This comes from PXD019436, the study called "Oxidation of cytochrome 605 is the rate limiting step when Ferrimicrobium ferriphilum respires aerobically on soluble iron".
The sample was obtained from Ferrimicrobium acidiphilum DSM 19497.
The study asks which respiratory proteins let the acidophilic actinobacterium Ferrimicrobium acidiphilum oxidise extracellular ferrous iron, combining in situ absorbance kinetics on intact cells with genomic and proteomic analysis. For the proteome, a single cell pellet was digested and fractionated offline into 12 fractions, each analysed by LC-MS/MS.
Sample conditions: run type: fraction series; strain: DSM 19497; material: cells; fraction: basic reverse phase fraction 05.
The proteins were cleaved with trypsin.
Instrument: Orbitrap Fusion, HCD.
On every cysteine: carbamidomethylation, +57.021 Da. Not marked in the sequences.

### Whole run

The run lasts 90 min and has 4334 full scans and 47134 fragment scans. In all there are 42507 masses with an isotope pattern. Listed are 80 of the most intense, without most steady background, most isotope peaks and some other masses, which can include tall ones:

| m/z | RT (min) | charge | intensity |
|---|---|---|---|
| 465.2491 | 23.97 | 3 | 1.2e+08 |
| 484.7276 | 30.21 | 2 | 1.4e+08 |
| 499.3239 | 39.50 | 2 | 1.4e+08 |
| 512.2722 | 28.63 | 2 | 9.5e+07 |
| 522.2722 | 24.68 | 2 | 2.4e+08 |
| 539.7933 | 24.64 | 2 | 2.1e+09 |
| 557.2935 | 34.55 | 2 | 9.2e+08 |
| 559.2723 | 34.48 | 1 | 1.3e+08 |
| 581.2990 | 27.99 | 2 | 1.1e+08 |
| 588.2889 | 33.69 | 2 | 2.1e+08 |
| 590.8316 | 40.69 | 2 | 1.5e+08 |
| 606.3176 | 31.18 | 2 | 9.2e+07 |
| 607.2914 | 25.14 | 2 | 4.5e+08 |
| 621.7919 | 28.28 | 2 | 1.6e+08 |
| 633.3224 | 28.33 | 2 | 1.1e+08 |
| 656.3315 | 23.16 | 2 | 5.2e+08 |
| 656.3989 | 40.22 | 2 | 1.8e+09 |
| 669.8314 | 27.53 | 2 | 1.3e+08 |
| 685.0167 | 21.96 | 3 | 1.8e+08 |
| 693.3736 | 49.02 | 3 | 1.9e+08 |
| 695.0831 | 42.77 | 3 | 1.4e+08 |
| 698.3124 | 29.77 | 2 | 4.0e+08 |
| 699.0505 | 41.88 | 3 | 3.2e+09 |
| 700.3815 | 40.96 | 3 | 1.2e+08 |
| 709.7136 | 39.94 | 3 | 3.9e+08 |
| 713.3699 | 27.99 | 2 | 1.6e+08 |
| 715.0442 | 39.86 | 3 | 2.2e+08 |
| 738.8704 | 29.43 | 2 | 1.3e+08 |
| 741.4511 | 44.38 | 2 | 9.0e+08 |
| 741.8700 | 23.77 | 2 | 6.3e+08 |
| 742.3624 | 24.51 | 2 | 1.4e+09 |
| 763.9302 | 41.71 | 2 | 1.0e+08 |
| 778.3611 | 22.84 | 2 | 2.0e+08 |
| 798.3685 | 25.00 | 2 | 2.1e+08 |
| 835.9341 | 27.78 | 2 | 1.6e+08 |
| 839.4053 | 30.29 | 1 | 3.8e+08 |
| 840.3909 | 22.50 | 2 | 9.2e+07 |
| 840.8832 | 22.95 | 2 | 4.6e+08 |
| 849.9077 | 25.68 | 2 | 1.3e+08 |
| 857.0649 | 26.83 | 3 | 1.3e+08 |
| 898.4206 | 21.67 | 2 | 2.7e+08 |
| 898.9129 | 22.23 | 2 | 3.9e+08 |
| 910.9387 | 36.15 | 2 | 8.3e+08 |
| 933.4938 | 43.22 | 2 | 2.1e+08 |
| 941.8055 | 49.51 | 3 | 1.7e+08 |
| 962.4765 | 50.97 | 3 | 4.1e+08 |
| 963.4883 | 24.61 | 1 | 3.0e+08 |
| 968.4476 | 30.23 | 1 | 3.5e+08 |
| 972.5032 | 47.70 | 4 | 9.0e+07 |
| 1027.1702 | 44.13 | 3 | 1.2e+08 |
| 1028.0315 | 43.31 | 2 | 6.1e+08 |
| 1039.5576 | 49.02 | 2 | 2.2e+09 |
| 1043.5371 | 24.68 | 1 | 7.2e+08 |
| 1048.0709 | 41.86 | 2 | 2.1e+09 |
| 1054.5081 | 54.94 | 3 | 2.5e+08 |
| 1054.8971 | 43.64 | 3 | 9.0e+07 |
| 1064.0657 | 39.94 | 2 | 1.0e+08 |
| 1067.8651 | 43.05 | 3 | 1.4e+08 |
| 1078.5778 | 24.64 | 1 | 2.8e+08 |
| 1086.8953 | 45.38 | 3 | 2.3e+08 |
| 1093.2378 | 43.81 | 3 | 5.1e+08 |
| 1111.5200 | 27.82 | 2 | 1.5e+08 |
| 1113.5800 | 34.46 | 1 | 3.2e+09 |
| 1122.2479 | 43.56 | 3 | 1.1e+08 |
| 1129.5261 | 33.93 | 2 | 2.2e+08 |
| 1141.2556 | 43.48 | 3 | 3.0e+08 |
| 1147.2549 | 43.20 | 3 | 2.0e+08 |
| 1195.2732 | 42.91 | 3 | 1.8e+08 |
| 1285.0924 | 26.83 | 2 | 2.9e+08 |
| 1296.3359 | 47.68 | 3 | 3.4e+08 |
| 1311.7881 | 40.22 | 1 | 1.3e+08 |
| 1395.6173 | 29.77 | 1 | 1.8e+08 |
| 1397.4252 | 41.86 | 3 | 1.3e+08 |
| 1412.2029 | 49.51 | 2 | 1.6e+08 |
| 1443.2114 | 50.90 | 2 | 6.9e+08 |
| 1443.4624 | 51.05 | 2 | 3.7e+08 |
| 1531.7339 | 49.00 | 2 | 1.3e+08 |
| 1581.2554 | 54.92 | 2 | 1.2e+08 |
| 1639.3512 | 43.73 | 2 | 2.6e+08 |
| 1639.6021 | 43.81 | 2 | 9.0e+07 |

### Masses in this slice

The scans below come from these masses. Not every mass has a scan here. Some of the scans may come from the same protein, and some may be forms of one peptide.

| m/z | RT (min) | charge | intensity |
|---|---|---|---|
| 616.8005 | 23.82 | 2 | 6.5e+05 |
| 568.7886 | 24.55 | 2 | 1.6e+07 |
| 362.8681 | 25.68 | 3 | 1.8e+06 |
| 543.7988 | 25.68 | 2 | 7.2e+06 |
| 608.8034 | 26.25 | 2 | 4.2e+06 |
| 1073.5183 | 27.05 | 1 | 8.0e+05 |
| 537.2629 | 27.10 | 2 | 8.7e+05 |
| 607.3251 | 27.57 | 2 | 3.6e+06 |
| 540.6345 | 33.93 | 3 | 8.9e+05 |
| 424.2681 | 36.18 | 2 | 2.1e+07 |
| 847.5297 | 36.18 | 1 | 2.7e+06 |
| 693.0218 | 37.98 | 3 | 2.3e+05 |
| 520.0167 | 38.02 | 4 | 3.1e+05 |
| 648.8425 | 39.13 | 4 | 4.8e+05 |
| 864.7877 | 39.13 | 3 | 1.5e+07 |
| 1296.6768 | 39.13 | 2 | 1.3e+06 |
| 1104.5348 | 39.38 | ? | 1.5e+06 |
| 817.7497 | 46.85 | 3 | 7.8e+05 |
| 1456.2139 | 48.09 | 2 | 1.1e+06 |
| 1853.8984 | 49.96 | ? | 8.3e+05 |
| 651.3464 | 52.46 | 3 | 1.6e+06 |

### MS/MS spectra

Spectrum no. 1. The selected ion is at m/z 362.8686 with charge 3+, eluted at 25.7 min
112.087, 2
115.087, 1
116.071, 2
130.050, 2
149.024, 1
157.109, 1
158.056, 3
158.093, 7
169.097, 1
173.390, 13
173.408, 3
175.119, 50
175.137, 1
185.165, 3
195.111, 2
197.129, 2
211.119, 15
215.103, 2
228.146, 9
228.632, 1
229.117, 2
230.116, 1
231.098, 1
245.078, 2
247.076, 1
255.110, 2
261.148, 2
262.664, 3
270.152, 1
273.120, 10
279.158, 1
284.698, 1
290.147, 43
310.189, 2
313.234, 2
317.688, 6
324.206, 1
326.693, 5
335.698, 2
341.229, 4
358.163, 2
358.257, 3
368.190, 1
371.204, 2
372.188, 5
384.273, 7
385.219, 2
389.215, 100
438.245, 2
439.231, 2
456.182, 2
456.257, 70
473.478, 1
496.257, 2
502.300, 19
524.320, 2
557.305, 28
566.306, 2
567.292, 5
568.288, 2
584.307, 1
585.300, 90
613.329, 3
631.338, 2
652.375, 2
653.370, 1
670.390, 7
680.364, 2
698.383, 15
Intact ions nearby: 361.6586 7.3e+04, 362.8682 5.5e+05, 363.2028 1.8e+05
Fragment ions: 112.087 (immonium R-NH3) | 157.109 (y1-H2O) | 158.093 (y1-NH3) | 175.119 (y1) | 195.111 (y3²⁺) | 211.119 (b2-NH3) | 215.103 (internal VD) | 228.146 (b2) | 228.632 (b4²⁺) | 229.117 (internal LD) | 245.078 (internal DE) | 273.120 (y2-NH3) | 290.147 (y2) | 313.234 (a3) | 324.206 (b3-NH3) | 341.229 (b3) | 358.163 (internal LDE) | 371.204 (y3-H2O) | 372.188 (y3-NH3) | 385.219 (internal RLD) | 389.215 (y3) | 438.245 (b4-H2O) | 439.231 (b4-NH3) | 456.257 (b4) | 502.300 (y4) | 557.305 (a5) | 567.292 (b5-H2O) | 585.300 (b5) | 613.329 (y5-H2O) | 631.338 (y5) | 670.390 (a6) | 698.383 (b6)
Proposed peptide: ARLDELVDR
ID confidence: 99%

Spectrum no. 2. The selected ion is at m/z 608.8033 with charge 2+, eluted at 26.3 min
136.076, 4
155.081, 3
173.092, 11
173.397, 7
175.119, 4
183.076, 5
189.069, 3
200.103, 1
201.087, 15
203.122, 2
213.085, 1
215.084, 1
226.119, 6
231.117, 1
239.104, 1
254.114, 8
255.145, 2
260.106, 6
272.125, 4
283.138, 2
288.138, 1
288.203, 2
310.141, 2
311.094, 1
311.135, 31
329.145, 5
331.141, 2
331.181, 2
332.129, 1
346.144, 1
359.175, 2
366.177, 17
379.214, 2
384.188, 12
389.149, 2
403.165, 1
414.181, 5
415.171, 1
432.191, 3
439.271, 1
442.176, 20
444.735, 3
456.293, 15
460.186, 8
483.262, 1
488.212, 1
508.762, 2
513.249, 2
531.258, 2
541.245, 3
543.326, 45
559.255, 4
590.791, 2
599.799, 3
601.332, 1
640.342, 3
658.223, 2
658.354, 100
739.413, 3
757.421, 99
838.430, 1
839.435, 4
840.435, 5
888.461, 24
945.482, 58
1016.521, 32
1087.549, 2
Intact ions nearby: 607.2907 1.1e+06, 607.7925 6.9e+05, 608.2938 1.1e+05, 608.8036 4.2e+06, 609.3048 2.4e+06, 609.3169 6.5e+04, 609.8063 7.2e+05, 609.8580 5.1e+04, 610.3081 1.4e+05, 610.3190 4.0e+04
Fragment ions: 173.092 (a2) | 175.119 (y1) | 183.076 (b2-H2O) | 189.069 (internal GM) | 200.103 (internal AAG) | 201.087 (b2) | 203.122 (internal MV-CO) | 231.117 (internal MV) | 254.114 (b3-H2O) | 260.106 (internal AGM) | 272.125 (b3) | 288.138 (internal GMV) | 288.203 (y2) | 311.135 (b4-H2O) | 329.145 (b4) | 331.141 (internal AAGM) | 346.144 (internal MVD) | 359.175 (internal AGMV) | 379.214 (y7²⁺) | 403.165 (internal GMVD) | 432.191 (a5) | 439.271 (y4-NH3) | 442.176 (b5-H2O) | 444.735 (y8²⁺) | 456.293 (y4) | 460.186 (b5) | 508.762 (y10²⁺) | 531.258 (a6) | 541.245 (b6-H2O) | 543.326 (y5) | 559.255 (b6) | 599.799 (prec-H2O²⁺) | 640.342 (y6-H2O) | 658.354 (y6) | 739.413 (y7-H2O) | 757.421 (y7) | 888.461 (y8) | 945.482 (y9) | 1016.521 (y10) | 1087.549 (y11)
Proposed peptide: EAAGMVDSPALR
ID confidence: 99%

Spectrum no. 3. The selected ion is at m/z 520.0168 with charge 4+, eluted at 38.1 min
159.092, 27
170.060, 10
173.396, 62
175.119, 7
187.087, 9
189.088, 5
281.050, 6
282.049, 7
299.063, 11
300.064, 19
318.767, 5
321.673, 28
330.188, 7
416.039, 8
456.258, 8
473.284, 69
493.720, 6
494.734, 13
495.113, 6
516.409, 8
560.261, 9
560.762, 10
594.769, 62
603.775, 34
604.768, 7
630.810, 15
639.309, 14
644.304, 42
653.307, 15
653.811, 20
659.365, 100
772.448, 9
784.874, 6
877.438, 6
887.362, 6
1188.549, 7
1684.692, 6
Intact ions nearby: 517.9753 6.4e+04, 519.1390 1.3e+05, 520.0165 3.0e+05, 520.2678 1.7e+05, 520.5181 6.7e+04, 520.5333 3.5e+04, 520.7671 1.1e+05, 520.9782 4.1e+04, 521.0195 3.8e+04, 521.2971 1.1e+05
Fragment ions: 159.092 (immonium W) | 175.119 (y1) | 189.088 (b2) | 321.673 (y5-NH3²⁺) | 330.188 (y5²⁺) | 456.258 (y4-NH3) | 473.284 (y4) | 494.734 (b8²⁺) | 560.261 (b9²⁺) | 560.762 (b9²⁺ 13C) | 594.769 (b10-H2O²⁺) | 603.775 (b10²⁺) | 644.304 (b11-H2O²⁺) | 653.307 (b11²⁺) | 653.811 (b11²⁺ 13C) | 659.365 (y5) | 772.448 (y6)
Proposed peptide: TSLPHWHEMSVIWGQLR
ID confidence: 99%

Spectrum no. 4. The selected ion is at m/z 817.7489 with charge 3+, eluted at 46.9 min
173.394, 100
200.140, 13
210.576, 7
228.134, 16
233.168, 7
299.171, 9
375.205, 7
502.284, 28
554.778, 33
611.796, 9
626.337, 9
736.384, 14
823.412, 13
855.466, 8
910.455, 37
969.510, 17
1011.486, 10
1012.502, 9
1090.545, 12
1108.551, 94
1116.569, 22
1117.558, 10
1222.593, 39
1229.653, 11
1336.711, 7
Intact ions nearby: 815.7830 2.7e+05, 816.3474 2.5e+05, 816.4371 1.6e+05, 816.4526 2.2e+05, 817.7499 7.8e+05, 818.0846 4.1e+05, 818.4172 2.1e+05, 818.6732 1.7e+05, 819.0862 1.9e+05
Fragment ions: 200.140 (a2) | 228.134 (b2) | 299.171 (b3) | 375.205 (internal NFL) | 502.284 (y4) | 554.778 (y10²⁺) | 611.796 (y11²⁺) | 736.384 (y6) | 823.412 (y7) | 855.466 (b9) | 910.455 (y8) | 969.510 (b10) | 1011.486 (y9) | 1090.545 (y10-H2O) | 1108.551 (y10) | 1116.569 (b11) | 1222.593 (y11) | 1229.653 (b12)
Proposed peptide: NLASGVELANFLNPTSSSFPMVR
ID confidence: 99%

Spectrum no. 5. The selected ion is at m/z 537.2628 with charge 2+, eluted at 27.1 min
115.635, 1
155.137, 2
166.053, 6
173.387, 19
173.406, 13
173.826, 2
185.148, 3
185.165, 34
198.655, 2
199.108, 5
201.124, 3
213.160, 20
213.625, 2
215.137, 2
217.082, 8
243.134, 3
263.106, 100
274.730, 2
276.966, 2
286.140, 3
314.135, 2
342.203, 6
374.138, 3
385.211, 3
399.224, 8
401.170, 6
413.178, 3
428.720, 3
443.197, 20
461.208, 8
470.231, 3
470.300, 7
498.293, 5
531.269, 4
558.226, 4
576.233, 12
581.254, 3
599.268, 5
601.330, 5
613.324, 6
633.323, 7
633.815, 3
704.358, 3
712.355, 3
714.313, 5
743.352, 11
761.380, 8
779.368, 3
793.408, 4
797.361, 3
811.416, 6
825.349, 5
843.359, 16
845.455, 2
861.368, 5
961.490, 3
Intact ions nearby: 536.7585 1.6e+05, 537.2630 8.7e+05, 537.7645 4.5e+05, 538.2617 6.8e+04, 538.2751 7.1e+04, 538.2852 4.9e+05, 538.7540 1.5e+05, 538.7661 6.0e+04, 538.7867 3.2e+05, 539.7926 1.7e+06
Fragment ions: 166.053 (y1) | 185.165 (a2) | 199.108 (y2-CH4SO) | 213.160 (b2) | 215.137 (internal IE-CO) | 243.134 (internal IE) | 263.106 (y2) | 286.140 (internal EGV) | 314.135 (internal DPT) | 342.203 (b3) | 399.224 (b4) | 401.170 (internal EGVD) | 443.197 (y4-H2O) | 461.208 (y4) | 470.300 (a5) | 498.293 (b5) | 558.226 (y5-H2O) | 576.233 (y5) | 613.324 (b6) | 714.313 (y7-H2O) | 793.408 (b8-H2O) | 811.416 (b8) | 843.359 (y8-H2O) | 861.368 (y8)
Proposed peptide: VIEGVDPTPM[+15.9949]
ID confidence: 99%

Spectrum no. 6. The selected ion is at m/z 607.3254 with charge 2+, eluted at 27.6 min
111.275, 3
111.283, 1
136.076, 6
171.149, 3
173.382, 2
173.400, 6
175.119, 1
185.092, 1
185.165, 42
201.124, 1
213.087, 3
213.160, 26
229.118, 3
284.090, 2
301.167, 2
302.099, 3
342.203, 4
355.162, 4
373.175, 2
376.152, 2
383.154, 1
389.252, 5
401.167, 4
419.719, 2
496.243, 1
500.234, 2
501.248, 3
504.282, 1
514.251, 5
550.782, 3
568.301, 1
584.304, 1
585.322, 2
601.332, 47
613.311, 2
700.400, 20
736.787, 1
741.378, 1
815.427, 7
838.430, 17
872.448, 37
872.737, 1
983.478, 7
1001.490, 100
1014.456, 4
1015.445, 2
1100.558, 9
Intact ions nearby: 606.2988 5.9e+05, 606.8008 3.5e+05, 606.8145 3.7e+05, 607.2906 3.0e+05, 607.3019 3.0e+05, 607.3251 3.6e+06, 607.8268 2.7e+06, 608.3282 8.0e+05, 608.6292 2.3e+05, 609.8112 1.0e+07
Fragment ions: 175.119 (y1) | 185.092 (internal PD-CO) | 185.165 (a2) | 201.124 (internal VQ[+0.9840]-CO) | 213.087 (internal PD) | 213.160 (b2) | 229.118 (internal VQ[+0.9840]) | 301.167 (y5²⁺) | 302.099 (internal Q[+0.9840]GD) | 342.203 (b3) | 389.252 (y3) | 401.167 (internal VQ[+0.9840]GD) | 496.243 (b5-H2O) | 501.248 (y9²⁺) | 504.282 (y4) | 514.251 (b5) | 550.782 (y10²⁺) | 584.304 (y5-NH3) | 601.332 (y5) | 700.400 (y6) | 815.427 (y7) | 872.448 (y8) | 983.478 (y9-H2O) | 1001.490 (y9) | 1100.558 (y10)
Proposed peptide: IVQ[+0.9840]GDVPDTLR
ID confidence: 99%

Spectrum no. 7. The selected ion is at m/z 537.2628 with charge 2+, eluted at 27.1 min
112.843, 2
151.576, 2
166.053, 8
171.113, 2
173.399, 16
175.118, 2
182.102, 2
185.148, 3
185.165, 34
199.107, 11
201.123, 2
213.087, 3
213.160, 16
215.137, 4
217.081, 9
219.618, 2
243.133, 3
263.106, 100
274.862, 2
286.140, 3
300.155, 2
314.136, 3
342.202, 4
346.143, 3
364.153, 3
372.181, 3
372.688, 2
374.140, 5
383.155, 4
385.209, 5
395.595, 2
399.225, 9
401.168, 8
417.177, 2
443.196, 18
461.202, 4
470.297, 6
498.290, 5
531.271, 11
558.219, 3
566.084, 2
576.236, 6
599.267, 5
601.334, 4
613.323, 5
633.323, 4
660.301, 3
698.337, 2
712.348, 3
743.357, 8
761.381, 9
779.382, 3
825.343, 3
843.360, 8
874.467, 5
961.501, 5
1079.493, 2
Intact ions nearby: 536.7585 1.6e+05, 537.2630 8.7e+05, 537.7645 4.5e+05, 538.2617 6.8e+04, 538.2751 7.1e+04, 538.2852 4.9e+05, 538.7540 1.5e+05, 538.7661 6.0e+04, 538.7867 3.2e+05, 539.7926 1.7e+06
Same precursor as scan 5 and at about the same time. The peaks in common include scan 5's b3, b4, b5, b6, y1, y2, y4 and y5.
Fragment ions: 166.053 (y1) | 185.165 (a2) | 199.107 (y2-CH4SO) | 213.087 (internal DP) | 213.160 (b2) | 215.137 (internal IE-CO) | 243.133 (internal IE) | 263.106 (y2) | 286.140 (internal EGV) | 300.155 (y3-CH4SO) | 314.136 (internal DPT) | 342.202 (b3) | 346.143 (y3-H2O) | 364.153 (y3) | 399.225 (b4) | 401.168 (internal EGVD) | 443.196 (y4-H2O) | 461.202 (y4) | 470.297 (a5) | 498.290 (b5) | 558.219 (y5-H2O) | 576.236 (y5) | 613.323 (b6) | 843.360 (y8-H2O)
Proposed peptide: VIEGVDPTPM[+15.9949]
ID confidence: 99%

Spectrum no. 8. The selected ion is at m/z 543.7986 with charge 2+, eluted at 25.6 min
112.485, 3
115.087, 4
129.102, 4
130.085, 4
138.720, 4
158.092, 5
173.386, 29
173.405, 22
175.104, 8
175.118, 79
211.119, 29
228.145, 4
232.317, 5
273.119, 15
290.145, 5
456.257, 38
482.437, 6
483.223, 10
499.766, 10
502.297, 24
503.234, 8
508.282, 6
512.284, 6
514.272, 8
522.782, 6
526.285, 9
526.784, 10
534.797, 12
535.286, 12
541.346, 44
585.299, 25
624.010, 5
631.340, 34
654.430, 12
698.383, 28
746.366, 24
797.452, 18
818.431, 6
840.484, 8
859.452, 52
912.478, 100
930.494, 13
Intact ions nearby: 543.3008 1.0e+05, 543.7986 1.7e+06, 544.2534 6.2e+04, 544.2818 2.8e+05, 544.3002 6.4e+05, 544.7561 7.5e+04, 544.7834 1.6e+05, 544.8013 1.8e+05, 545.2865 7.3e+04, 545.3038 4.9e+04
The same neutral mass as scan 1, in a different charge state and at about the same time. Recurring here: that scan's b2, b4, b5, b6, y1, y2, y4 and y5.
Fragment ions: 158.092 (y1-NH3) | 175.118 (y1) | 211.119 (b2-NH3) | 228.145 (b2) | 273.119 (y2-NH3) | 290.145 (y2) | 456.257 (b4) | 499.766 (y8-NH3²⁺) | 502.297 (y4) | 508.282 (y8²⁺) | 534.797 (prec-H2O²⁺) | 535.286 (prec-NH3²⁺) | 585.299 (b5) | 631.340 (y5) | 698.383 (b6) | 746.366 (y6) | 797.452 (b7) | 859.452 (y7) | 912.478 (b8)
Proposed peptide: ARLDELVDR
ID confidence: 99%

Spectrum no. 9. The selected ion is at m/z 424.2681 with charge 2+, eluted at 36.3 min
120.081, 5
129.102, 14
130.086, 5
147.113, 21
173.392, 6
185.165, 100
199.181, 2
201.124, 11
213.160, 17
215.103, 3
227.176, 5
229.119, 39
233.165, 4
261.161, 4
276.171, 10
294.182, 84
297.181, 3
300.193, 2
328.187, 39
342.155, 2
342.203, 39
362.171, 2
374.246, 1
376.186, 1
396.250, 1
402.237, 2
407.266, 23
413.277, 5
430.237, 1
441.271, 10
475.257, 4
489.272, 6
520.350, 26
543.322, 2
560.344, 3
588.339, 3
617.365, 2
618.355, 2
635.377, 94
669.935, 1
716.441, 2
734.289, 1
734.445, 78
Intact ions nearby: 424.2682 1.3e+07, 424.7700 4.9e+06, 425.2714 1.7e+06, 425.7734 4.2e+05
Fragment ions: 120.081 (immonium F) | 129.102 (y1-H2O) | 130.086 (y1-NH3) | 147.113 (y1) | 185.165 (a2) | 199.181 (internal LL-CO) | 201.124 (internal DL-CO) | 213.160 (b2) | 215.103 (internal VD) | 227.176 (internal LL) | 229.119 (internal DL) | 233.165 (internal LF-CO) | 261.161 (internal LF) | 276.171 (y2-H2O) | 294.182 (y2) | 300.193 (a3) | 328.187 (b3) | 342.203 (internal DLL) | 374.246 (internal LLF) | 407.266 (y3) | 413.277 (a4) | 441.271 (b4) | 489.272 (internal DLLF) | 520.350 (y4) | 617.365 (y5-H2O) | 618.355 (y5-NH3) | 635.377 (y5) | 716.441 (y6-H2O) | 734.445 (y6)
Proposed peptide: IVDLLFK
ID confidence: 99%

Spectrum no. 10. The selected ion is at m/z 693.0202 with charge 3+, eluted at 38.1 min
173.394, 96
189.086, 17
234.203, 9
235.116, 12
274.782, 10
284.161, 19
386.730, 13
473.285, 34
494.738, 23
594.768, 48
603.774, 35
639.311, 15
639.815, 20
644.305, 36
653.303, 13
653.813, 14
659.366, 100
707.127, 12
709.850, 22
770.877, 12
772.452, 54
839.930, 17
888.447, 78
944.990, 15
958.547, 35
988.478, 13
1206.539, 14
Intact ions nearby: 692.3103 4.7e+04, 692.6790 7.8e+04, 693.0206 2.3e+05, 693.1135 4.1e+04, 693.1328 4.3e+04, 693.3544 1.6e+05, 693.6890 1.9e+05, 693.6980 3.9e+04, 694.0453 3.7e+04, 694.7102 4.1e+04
Same neutral mass as scan 3, in a different charge state and at about the same time. The peaks in common include that scan's b2, b8²⁺, b10²⁺, b11²⁺, y4, y5 and y6.
Fragment ions: 189.086 (b2) | 284.161 (b3-H2O) | 386.730 (y6²⁺) | 473.285 (y4) | 494.738 (b8²⁺) | 594.768 (b10-H2O²⁺) | 603.774 (b10²⁺) | 644.305 (b11-H2O²⁺) | 653.303 (b11²⁺) | 659.366 (y5) | 709.850 (b12²⁺) | 772.452 (y6) | 839.930 (y13²⁺) | 888.447 (y14²⁺) | 944.990 (y15²⁺) | 958.547 (y8) | 988.478 (b8) | 1206.539 (b10)
Proposed peptide: TSLPHWHEMSVIWGQLR
ID confidence: 99%

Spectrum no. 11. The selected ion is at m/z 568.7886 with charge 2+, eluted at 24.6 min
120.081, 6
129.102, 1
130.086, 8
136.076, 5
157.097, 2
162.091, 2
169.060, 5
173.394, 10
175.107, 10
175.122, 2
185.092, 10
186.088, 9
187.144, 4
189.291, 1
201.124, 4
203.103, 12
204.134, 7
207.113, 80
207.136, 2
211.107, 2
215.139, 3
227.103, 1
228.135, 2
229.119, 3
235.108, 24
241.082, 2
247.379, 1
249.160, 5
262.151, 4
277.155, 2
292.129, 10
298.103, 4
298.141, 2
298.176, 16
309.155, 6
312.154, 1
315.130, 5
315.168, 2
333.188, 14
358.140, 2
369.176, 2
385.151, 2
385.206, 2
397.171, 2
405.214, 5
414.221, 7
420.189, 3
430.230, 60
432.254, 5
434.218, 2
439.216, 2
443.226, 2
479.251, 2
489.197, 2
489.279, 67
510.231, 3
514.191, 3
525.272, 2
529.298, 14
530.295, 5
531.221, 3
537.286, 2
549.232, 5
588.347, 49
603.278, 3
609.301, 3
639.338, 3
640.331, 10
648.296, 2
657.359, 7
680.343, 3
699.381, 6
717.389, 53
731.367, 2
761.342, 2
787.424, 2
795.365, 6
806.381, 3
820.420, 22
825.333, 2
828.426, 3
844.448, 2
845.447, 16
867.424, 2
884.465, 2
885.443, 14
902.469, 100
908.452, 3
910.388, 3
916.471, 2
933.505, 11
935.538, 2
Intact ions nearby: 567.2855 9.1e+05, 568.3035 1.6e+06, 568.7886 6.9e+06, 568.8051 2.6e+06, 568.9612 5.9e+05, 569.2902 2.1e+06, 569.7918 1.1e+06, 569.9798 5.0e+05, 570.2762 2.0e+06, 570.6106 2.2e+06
Fragment ions: 120.081 (immonium F) | 129.102 (internal VG-CO) | 157.097 (internal VG) | 186.088 (internal GQ) | 201.124 (internal EV-CO) | 207.113 (a2) | 211.107 (internal EV-H2O) | 228.135 (internal GVA) | 229.119 (internal EV) | 235.108 (b2) | 262.151 (y2) | 292.129 (b3) | 315.130 (internal GQE) | 315.168 (internal GVAS) | 333.188 (y3) | 385.206 (internal EVGV) | 414.221 (y8-H2O²⁺) | 420.189 (b4) | 432.254 (y4) | 443.226 (y9-NH3²⁺) | 489.279 (y5) | 525.272 (y10²⁺) | 531.221 (b5-H2O) | 549.232 (b5) | 588.347 (y6) | 648.296 (b6) | 699.381 (y7-H2O) | 717.389 (y7) | 828.426 (y8-NH3) | 845.447 (y8) | 884.465 (y9-H2O) | 885.443 (y9-NH3) | 902.469 (y9)
Proposed peptide: SFGQEVGVASR
ID confidence: 99%

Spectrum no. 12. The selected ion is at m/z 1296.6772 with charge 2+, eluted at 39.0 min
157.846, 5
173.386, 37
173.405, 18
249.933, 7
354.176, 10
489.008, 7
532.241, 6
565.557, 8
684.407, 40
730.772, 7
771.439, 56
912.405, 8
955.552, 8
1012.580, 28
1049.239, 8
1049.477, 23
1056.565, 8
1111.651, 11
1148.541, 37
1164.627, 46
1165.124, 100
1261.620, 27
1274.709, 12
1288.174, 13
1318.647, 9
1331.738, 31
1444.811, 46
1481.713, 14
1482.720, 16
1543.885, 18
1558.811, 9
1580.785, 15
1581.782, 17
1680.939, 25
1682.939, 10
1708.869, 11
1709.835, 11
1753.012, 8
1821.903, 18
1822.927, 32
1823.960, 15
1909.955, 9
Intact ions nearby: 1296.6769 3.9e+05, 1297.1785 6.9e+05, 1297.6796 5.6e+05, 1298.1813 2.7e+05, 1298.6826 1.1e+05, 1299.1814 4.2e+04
Fragment ions: 354.176 (internal PQQ) | 684.407 (y6) | 771.439 (y7) | 912.405 (b9) | 955.552 (y9) | 1012.580 (y10) | 1049.477 (b10) | 1111.651 (y11) | 1148.541 (b11) | 1164.627 (y23²⁺) | 1165.124 (y23²⁺ 13C) | 1261.620 (b12) | 1274.709 (y12) | 1288.174 (prec-NH3²⁺) | 1318.647 (b13) | 1331.738 (y13) | 1444.811 (y14) | 1481.713 (b14) | 1482.720 (b14 13C) | 1543.885 (y15) | 1580.785 (b15) | 1581.782 (b15 13C) | 1680.939 (y16) | 1821.903 (b18)
Proposed peptide: TYPYGSTAAHVLGYVGAISPQQLAK
ID confidence: 90%

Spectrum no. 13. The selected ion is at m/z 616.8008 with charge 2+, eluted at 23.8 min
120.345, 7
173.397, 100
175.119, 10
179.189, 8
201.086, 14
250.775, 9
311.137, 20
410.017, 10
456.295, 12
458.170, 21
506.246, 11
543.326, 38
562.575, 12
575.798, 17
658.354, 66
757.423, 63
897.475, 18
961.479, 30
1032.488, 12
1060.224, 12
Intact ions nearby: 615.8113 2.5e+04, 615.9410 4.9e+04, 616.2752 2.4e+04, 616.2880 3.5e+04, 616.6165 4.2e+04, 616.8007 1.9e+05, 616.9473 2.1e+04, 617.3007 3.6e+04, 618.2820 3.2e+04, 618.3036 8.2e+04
Against scan 2, this peptide measures about 15.99 Da heavier. The peaks in common include that scan's b2, y1, y4, y5, y6 and y7. Moved by the same mass: scan 2's y9 to 961.479.
Fragment ions: 175.119 (y1) | 201.086 (b2) | 311.137 (b4-H2O) | 456.295 (y4) | 458.170 (b5-H2O) | 543.326 (y5) | 658.354 (y6) | 757.423 (y7) | 897.475 (y9-CH4SO) | 961.479 (y9)
Proposed peptide: EAAGM[+15.9949]VDSPALR
ID confidence: 99%

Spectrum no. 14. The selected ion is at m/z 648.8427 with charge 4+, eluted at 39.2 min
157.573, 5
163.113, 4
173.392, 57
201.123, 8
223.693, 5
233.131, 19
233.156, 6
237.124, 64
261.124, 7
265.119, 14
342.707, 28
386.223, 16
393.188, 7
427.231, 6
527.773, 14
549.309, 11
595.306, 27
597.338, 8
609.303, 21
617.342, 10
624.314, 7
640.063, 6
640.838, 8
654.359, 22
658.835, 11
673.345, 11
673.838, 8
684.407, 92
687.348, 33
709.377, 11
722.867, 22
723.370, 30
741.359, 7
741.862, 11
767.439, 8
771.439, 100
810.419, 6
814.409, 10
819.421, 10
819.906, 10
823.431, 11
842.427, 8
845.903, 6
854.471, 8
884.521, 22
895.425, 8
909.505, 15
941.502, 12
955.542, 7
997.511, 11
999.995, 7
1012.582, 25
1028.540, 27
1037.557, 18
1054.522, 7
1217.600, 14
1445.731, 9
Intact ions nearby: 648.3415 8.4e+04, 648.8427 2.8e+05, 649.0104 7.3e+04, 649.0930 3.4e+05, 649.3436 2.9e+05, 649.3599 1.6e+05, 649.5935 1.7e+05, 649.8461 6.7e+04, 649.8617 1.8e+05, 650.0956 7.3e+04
The same neutral mass as scan 12, in a different charge state and at about the same time. The peaks in common include that scan's y6, y7 and y10.
Fragment ions: 201.123 (y2-NH3) | 237.124 (a2) | 265.119 (b2) | 342.707 (y6²⁺) | 386.223 (y7²⁺) | 684.407 (y6) | 741.359 (b14²⁺) | 741.862 (b14²⁺ 13C) | 771.439 (y7) | 884.521 (y8) | 1012.582 (y10)
Proposed peptide: TYPYGSTAAHVLGYVGAISPQQLAK
ID confidence: 90%

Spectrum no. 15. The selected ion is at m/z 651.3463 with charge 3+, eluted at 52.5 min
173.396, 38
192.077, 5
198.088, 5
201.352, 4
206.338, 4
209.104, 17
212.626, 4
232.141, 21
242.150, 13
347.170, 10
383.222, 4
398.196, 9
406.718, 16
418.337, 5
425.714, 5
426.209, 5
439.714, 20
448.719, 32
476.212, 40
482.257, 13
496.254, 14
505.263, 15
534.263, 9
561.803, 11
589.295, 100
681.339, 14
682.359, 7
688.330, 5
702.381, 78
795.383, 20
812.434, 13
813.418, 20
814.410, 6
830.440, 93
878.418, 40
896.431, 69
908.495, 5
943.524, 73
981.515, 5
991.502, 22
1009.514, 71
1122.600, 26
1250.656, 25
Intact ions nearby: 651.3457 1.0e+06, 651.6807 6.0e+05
Fragment ions: 209.104 (b2) | 232.141 (y2) | 242.150 (internal LQ) | 347.170 (y3) | 398.196 (b7²⁺) | 406.718 (y7-H2O²⁺) | 439.714 (b8-H2O²⁺) | 448.719 (b8²⁺) | 476.212 (y4) | 496.254 (b9-H2O²⁺) | 505.263 (b9²⁺) | 534.263 (b5) | 561.803 (b10²⁺) | 589.295 (y5) | 681.339 (b6) | 688.330 (internal PDIFNT) | 702.381 (y6) | 795.383 (b7) | 812.434 (y7-H2O) | 813.418 (y7-NH3) | 830.440 (y7) | 878.418 (b8-H2O) | 896.431 (b8) | 943.524 (y8) | 981.515 (a9) | 991.502 (b9-H2O) | 1009.514 (b9) | 1122.600 (b10) | 1250.656 (b11)
Proposed peptide: AHPDIFNTLLQILEDGR
ID confidence: 99%

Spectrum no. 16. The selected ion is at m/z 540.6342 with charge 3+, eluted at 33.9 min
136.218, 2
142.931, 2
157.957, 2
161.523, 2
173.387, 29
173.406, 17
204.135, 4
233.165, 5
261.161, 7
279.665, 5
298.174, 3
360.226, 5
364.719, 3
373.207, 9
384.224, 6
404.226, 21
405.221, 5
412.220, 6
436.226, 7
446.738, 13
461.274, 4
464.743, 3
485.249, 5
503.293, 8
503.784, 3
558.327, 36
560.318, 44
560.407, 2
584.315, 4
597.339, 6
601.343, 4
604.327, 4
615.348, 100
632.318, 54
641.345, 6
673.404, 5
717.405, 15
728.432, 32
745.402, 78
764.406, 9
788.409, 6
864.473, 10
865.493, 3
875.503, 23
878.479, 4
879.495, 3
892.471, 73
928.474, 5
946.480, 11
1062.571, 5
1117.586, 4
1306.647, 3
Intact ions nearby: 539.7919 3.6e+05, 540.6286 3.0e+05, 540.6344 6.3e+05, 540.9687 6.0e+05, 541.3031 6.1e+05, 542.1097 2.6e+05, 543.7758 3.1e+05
Fragment ions: 204.135 (y2) | 233.165 (internal FI-CO) | 261.161 (internal FI) | 279.665 (y6²⁺) | 360.226 (y4) | 364.719 (y8²⁺) | 373.207 (b7²⁺) | 412.220 (internal PTGVG) | 446.738 (b8²⁺) | 461.274 (y5) | 485.249 (b5) | 558.327 (y6) | 597.339 (y7-H2O) | 604.327 (a6) | 615.348 (y7) | 632.318 (b6) | 717.405 (a7) | 728.432 (y8) | 745.402 (b7) | 864.473 (a8) | 875.503 (y9) | 892.471 (b8) | 1062.571 (b10)
Proposed peptide: RPSGSFIFLGPTGVGK
ID confidence: 99%

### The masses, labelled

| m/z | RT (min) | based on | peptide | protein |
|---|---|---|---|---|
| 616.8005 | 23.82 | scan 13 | EAAGM[+15.9949]VDSPALR | pbpB1 |
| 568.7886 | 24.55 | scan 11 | SFGQEVGVASR | pbpB1 |
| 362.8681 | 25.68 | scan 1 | ARLDELVDR | aspS |
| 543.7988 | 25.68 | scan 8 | ARLDELVDR | aspS |
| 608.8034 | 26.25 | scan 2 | EAAGMVDSPALR | pbpB1 |
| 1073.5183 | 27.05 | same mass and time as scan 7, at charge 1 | VIEGVDPTPM[+15.9949] | clpC1 |
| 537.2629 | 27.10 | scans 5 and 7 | VIEGVDPTPM[+15.9949] | clpC1 |
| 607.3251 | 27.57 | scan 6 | IVQ[+0.9840]GDVPDTLR | clpC1 |
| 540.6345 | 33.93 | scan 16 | RPSGSFIFLGPTGVGK | clpC1 |
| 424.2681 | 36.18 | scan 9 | IVDLLFK | clpC1 |
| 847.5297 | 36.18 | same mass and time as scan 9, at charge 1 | IVDLLFK | clpC1 |
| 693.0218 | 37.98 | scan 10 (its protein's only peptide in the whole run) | TSLPHWHEMSVIWGQLR | Uncharacterized protein (A0A0D8FSQ8) (rests on one peptide) |
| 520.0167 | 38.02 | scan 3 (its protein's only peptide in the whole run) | TSLPHWHEMSVIWGQLR | Uncharacterized protein (A0A0D8FSQ8) (rests on one peptide) |
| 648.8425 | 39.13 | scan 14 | TYPYGSTAAHVLGYVGAISPQQLAK | pbpB1 |
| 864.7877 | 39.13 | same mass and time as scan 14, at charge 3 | TYPYGSTAAHVLGYVGAISPQQLAK | pbpB1 |
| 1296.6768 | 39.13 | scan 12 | TYPYGSTAAHVLGYVGAISPQQLAK | pbpB1 |
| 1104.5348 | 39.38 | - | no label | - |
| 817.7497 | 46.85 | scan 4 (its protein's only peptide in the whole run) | NLASGVELANFLNPTSSSFPMVR | ywrD (rests on one peptide) |
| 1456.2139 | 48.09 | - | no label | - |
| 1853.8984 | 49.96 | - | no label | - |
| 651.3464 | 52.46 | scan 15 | AHPDIFNTLLQILEDGR | clpC1 |

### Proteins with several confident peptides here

- Scans 2, 11, 12, 13 and 14: 3 peptides of Penicillin-binding protein PbpB (pbpB1, A0A0D8FXR8). These scans cover residues 157-181, 219-229 and 442-453 of its 691 residues.
- Scans 5, 6, 7, 9, 15 and 16: 5 peptides of ATP-dependent Clp protease ATP-binding subunit ClpC1 (clpC1, A0A0D8FUM5). These scans cover residues 245-255, 556-571, 642-658, 741-747 and 824-833 of its 842 residues.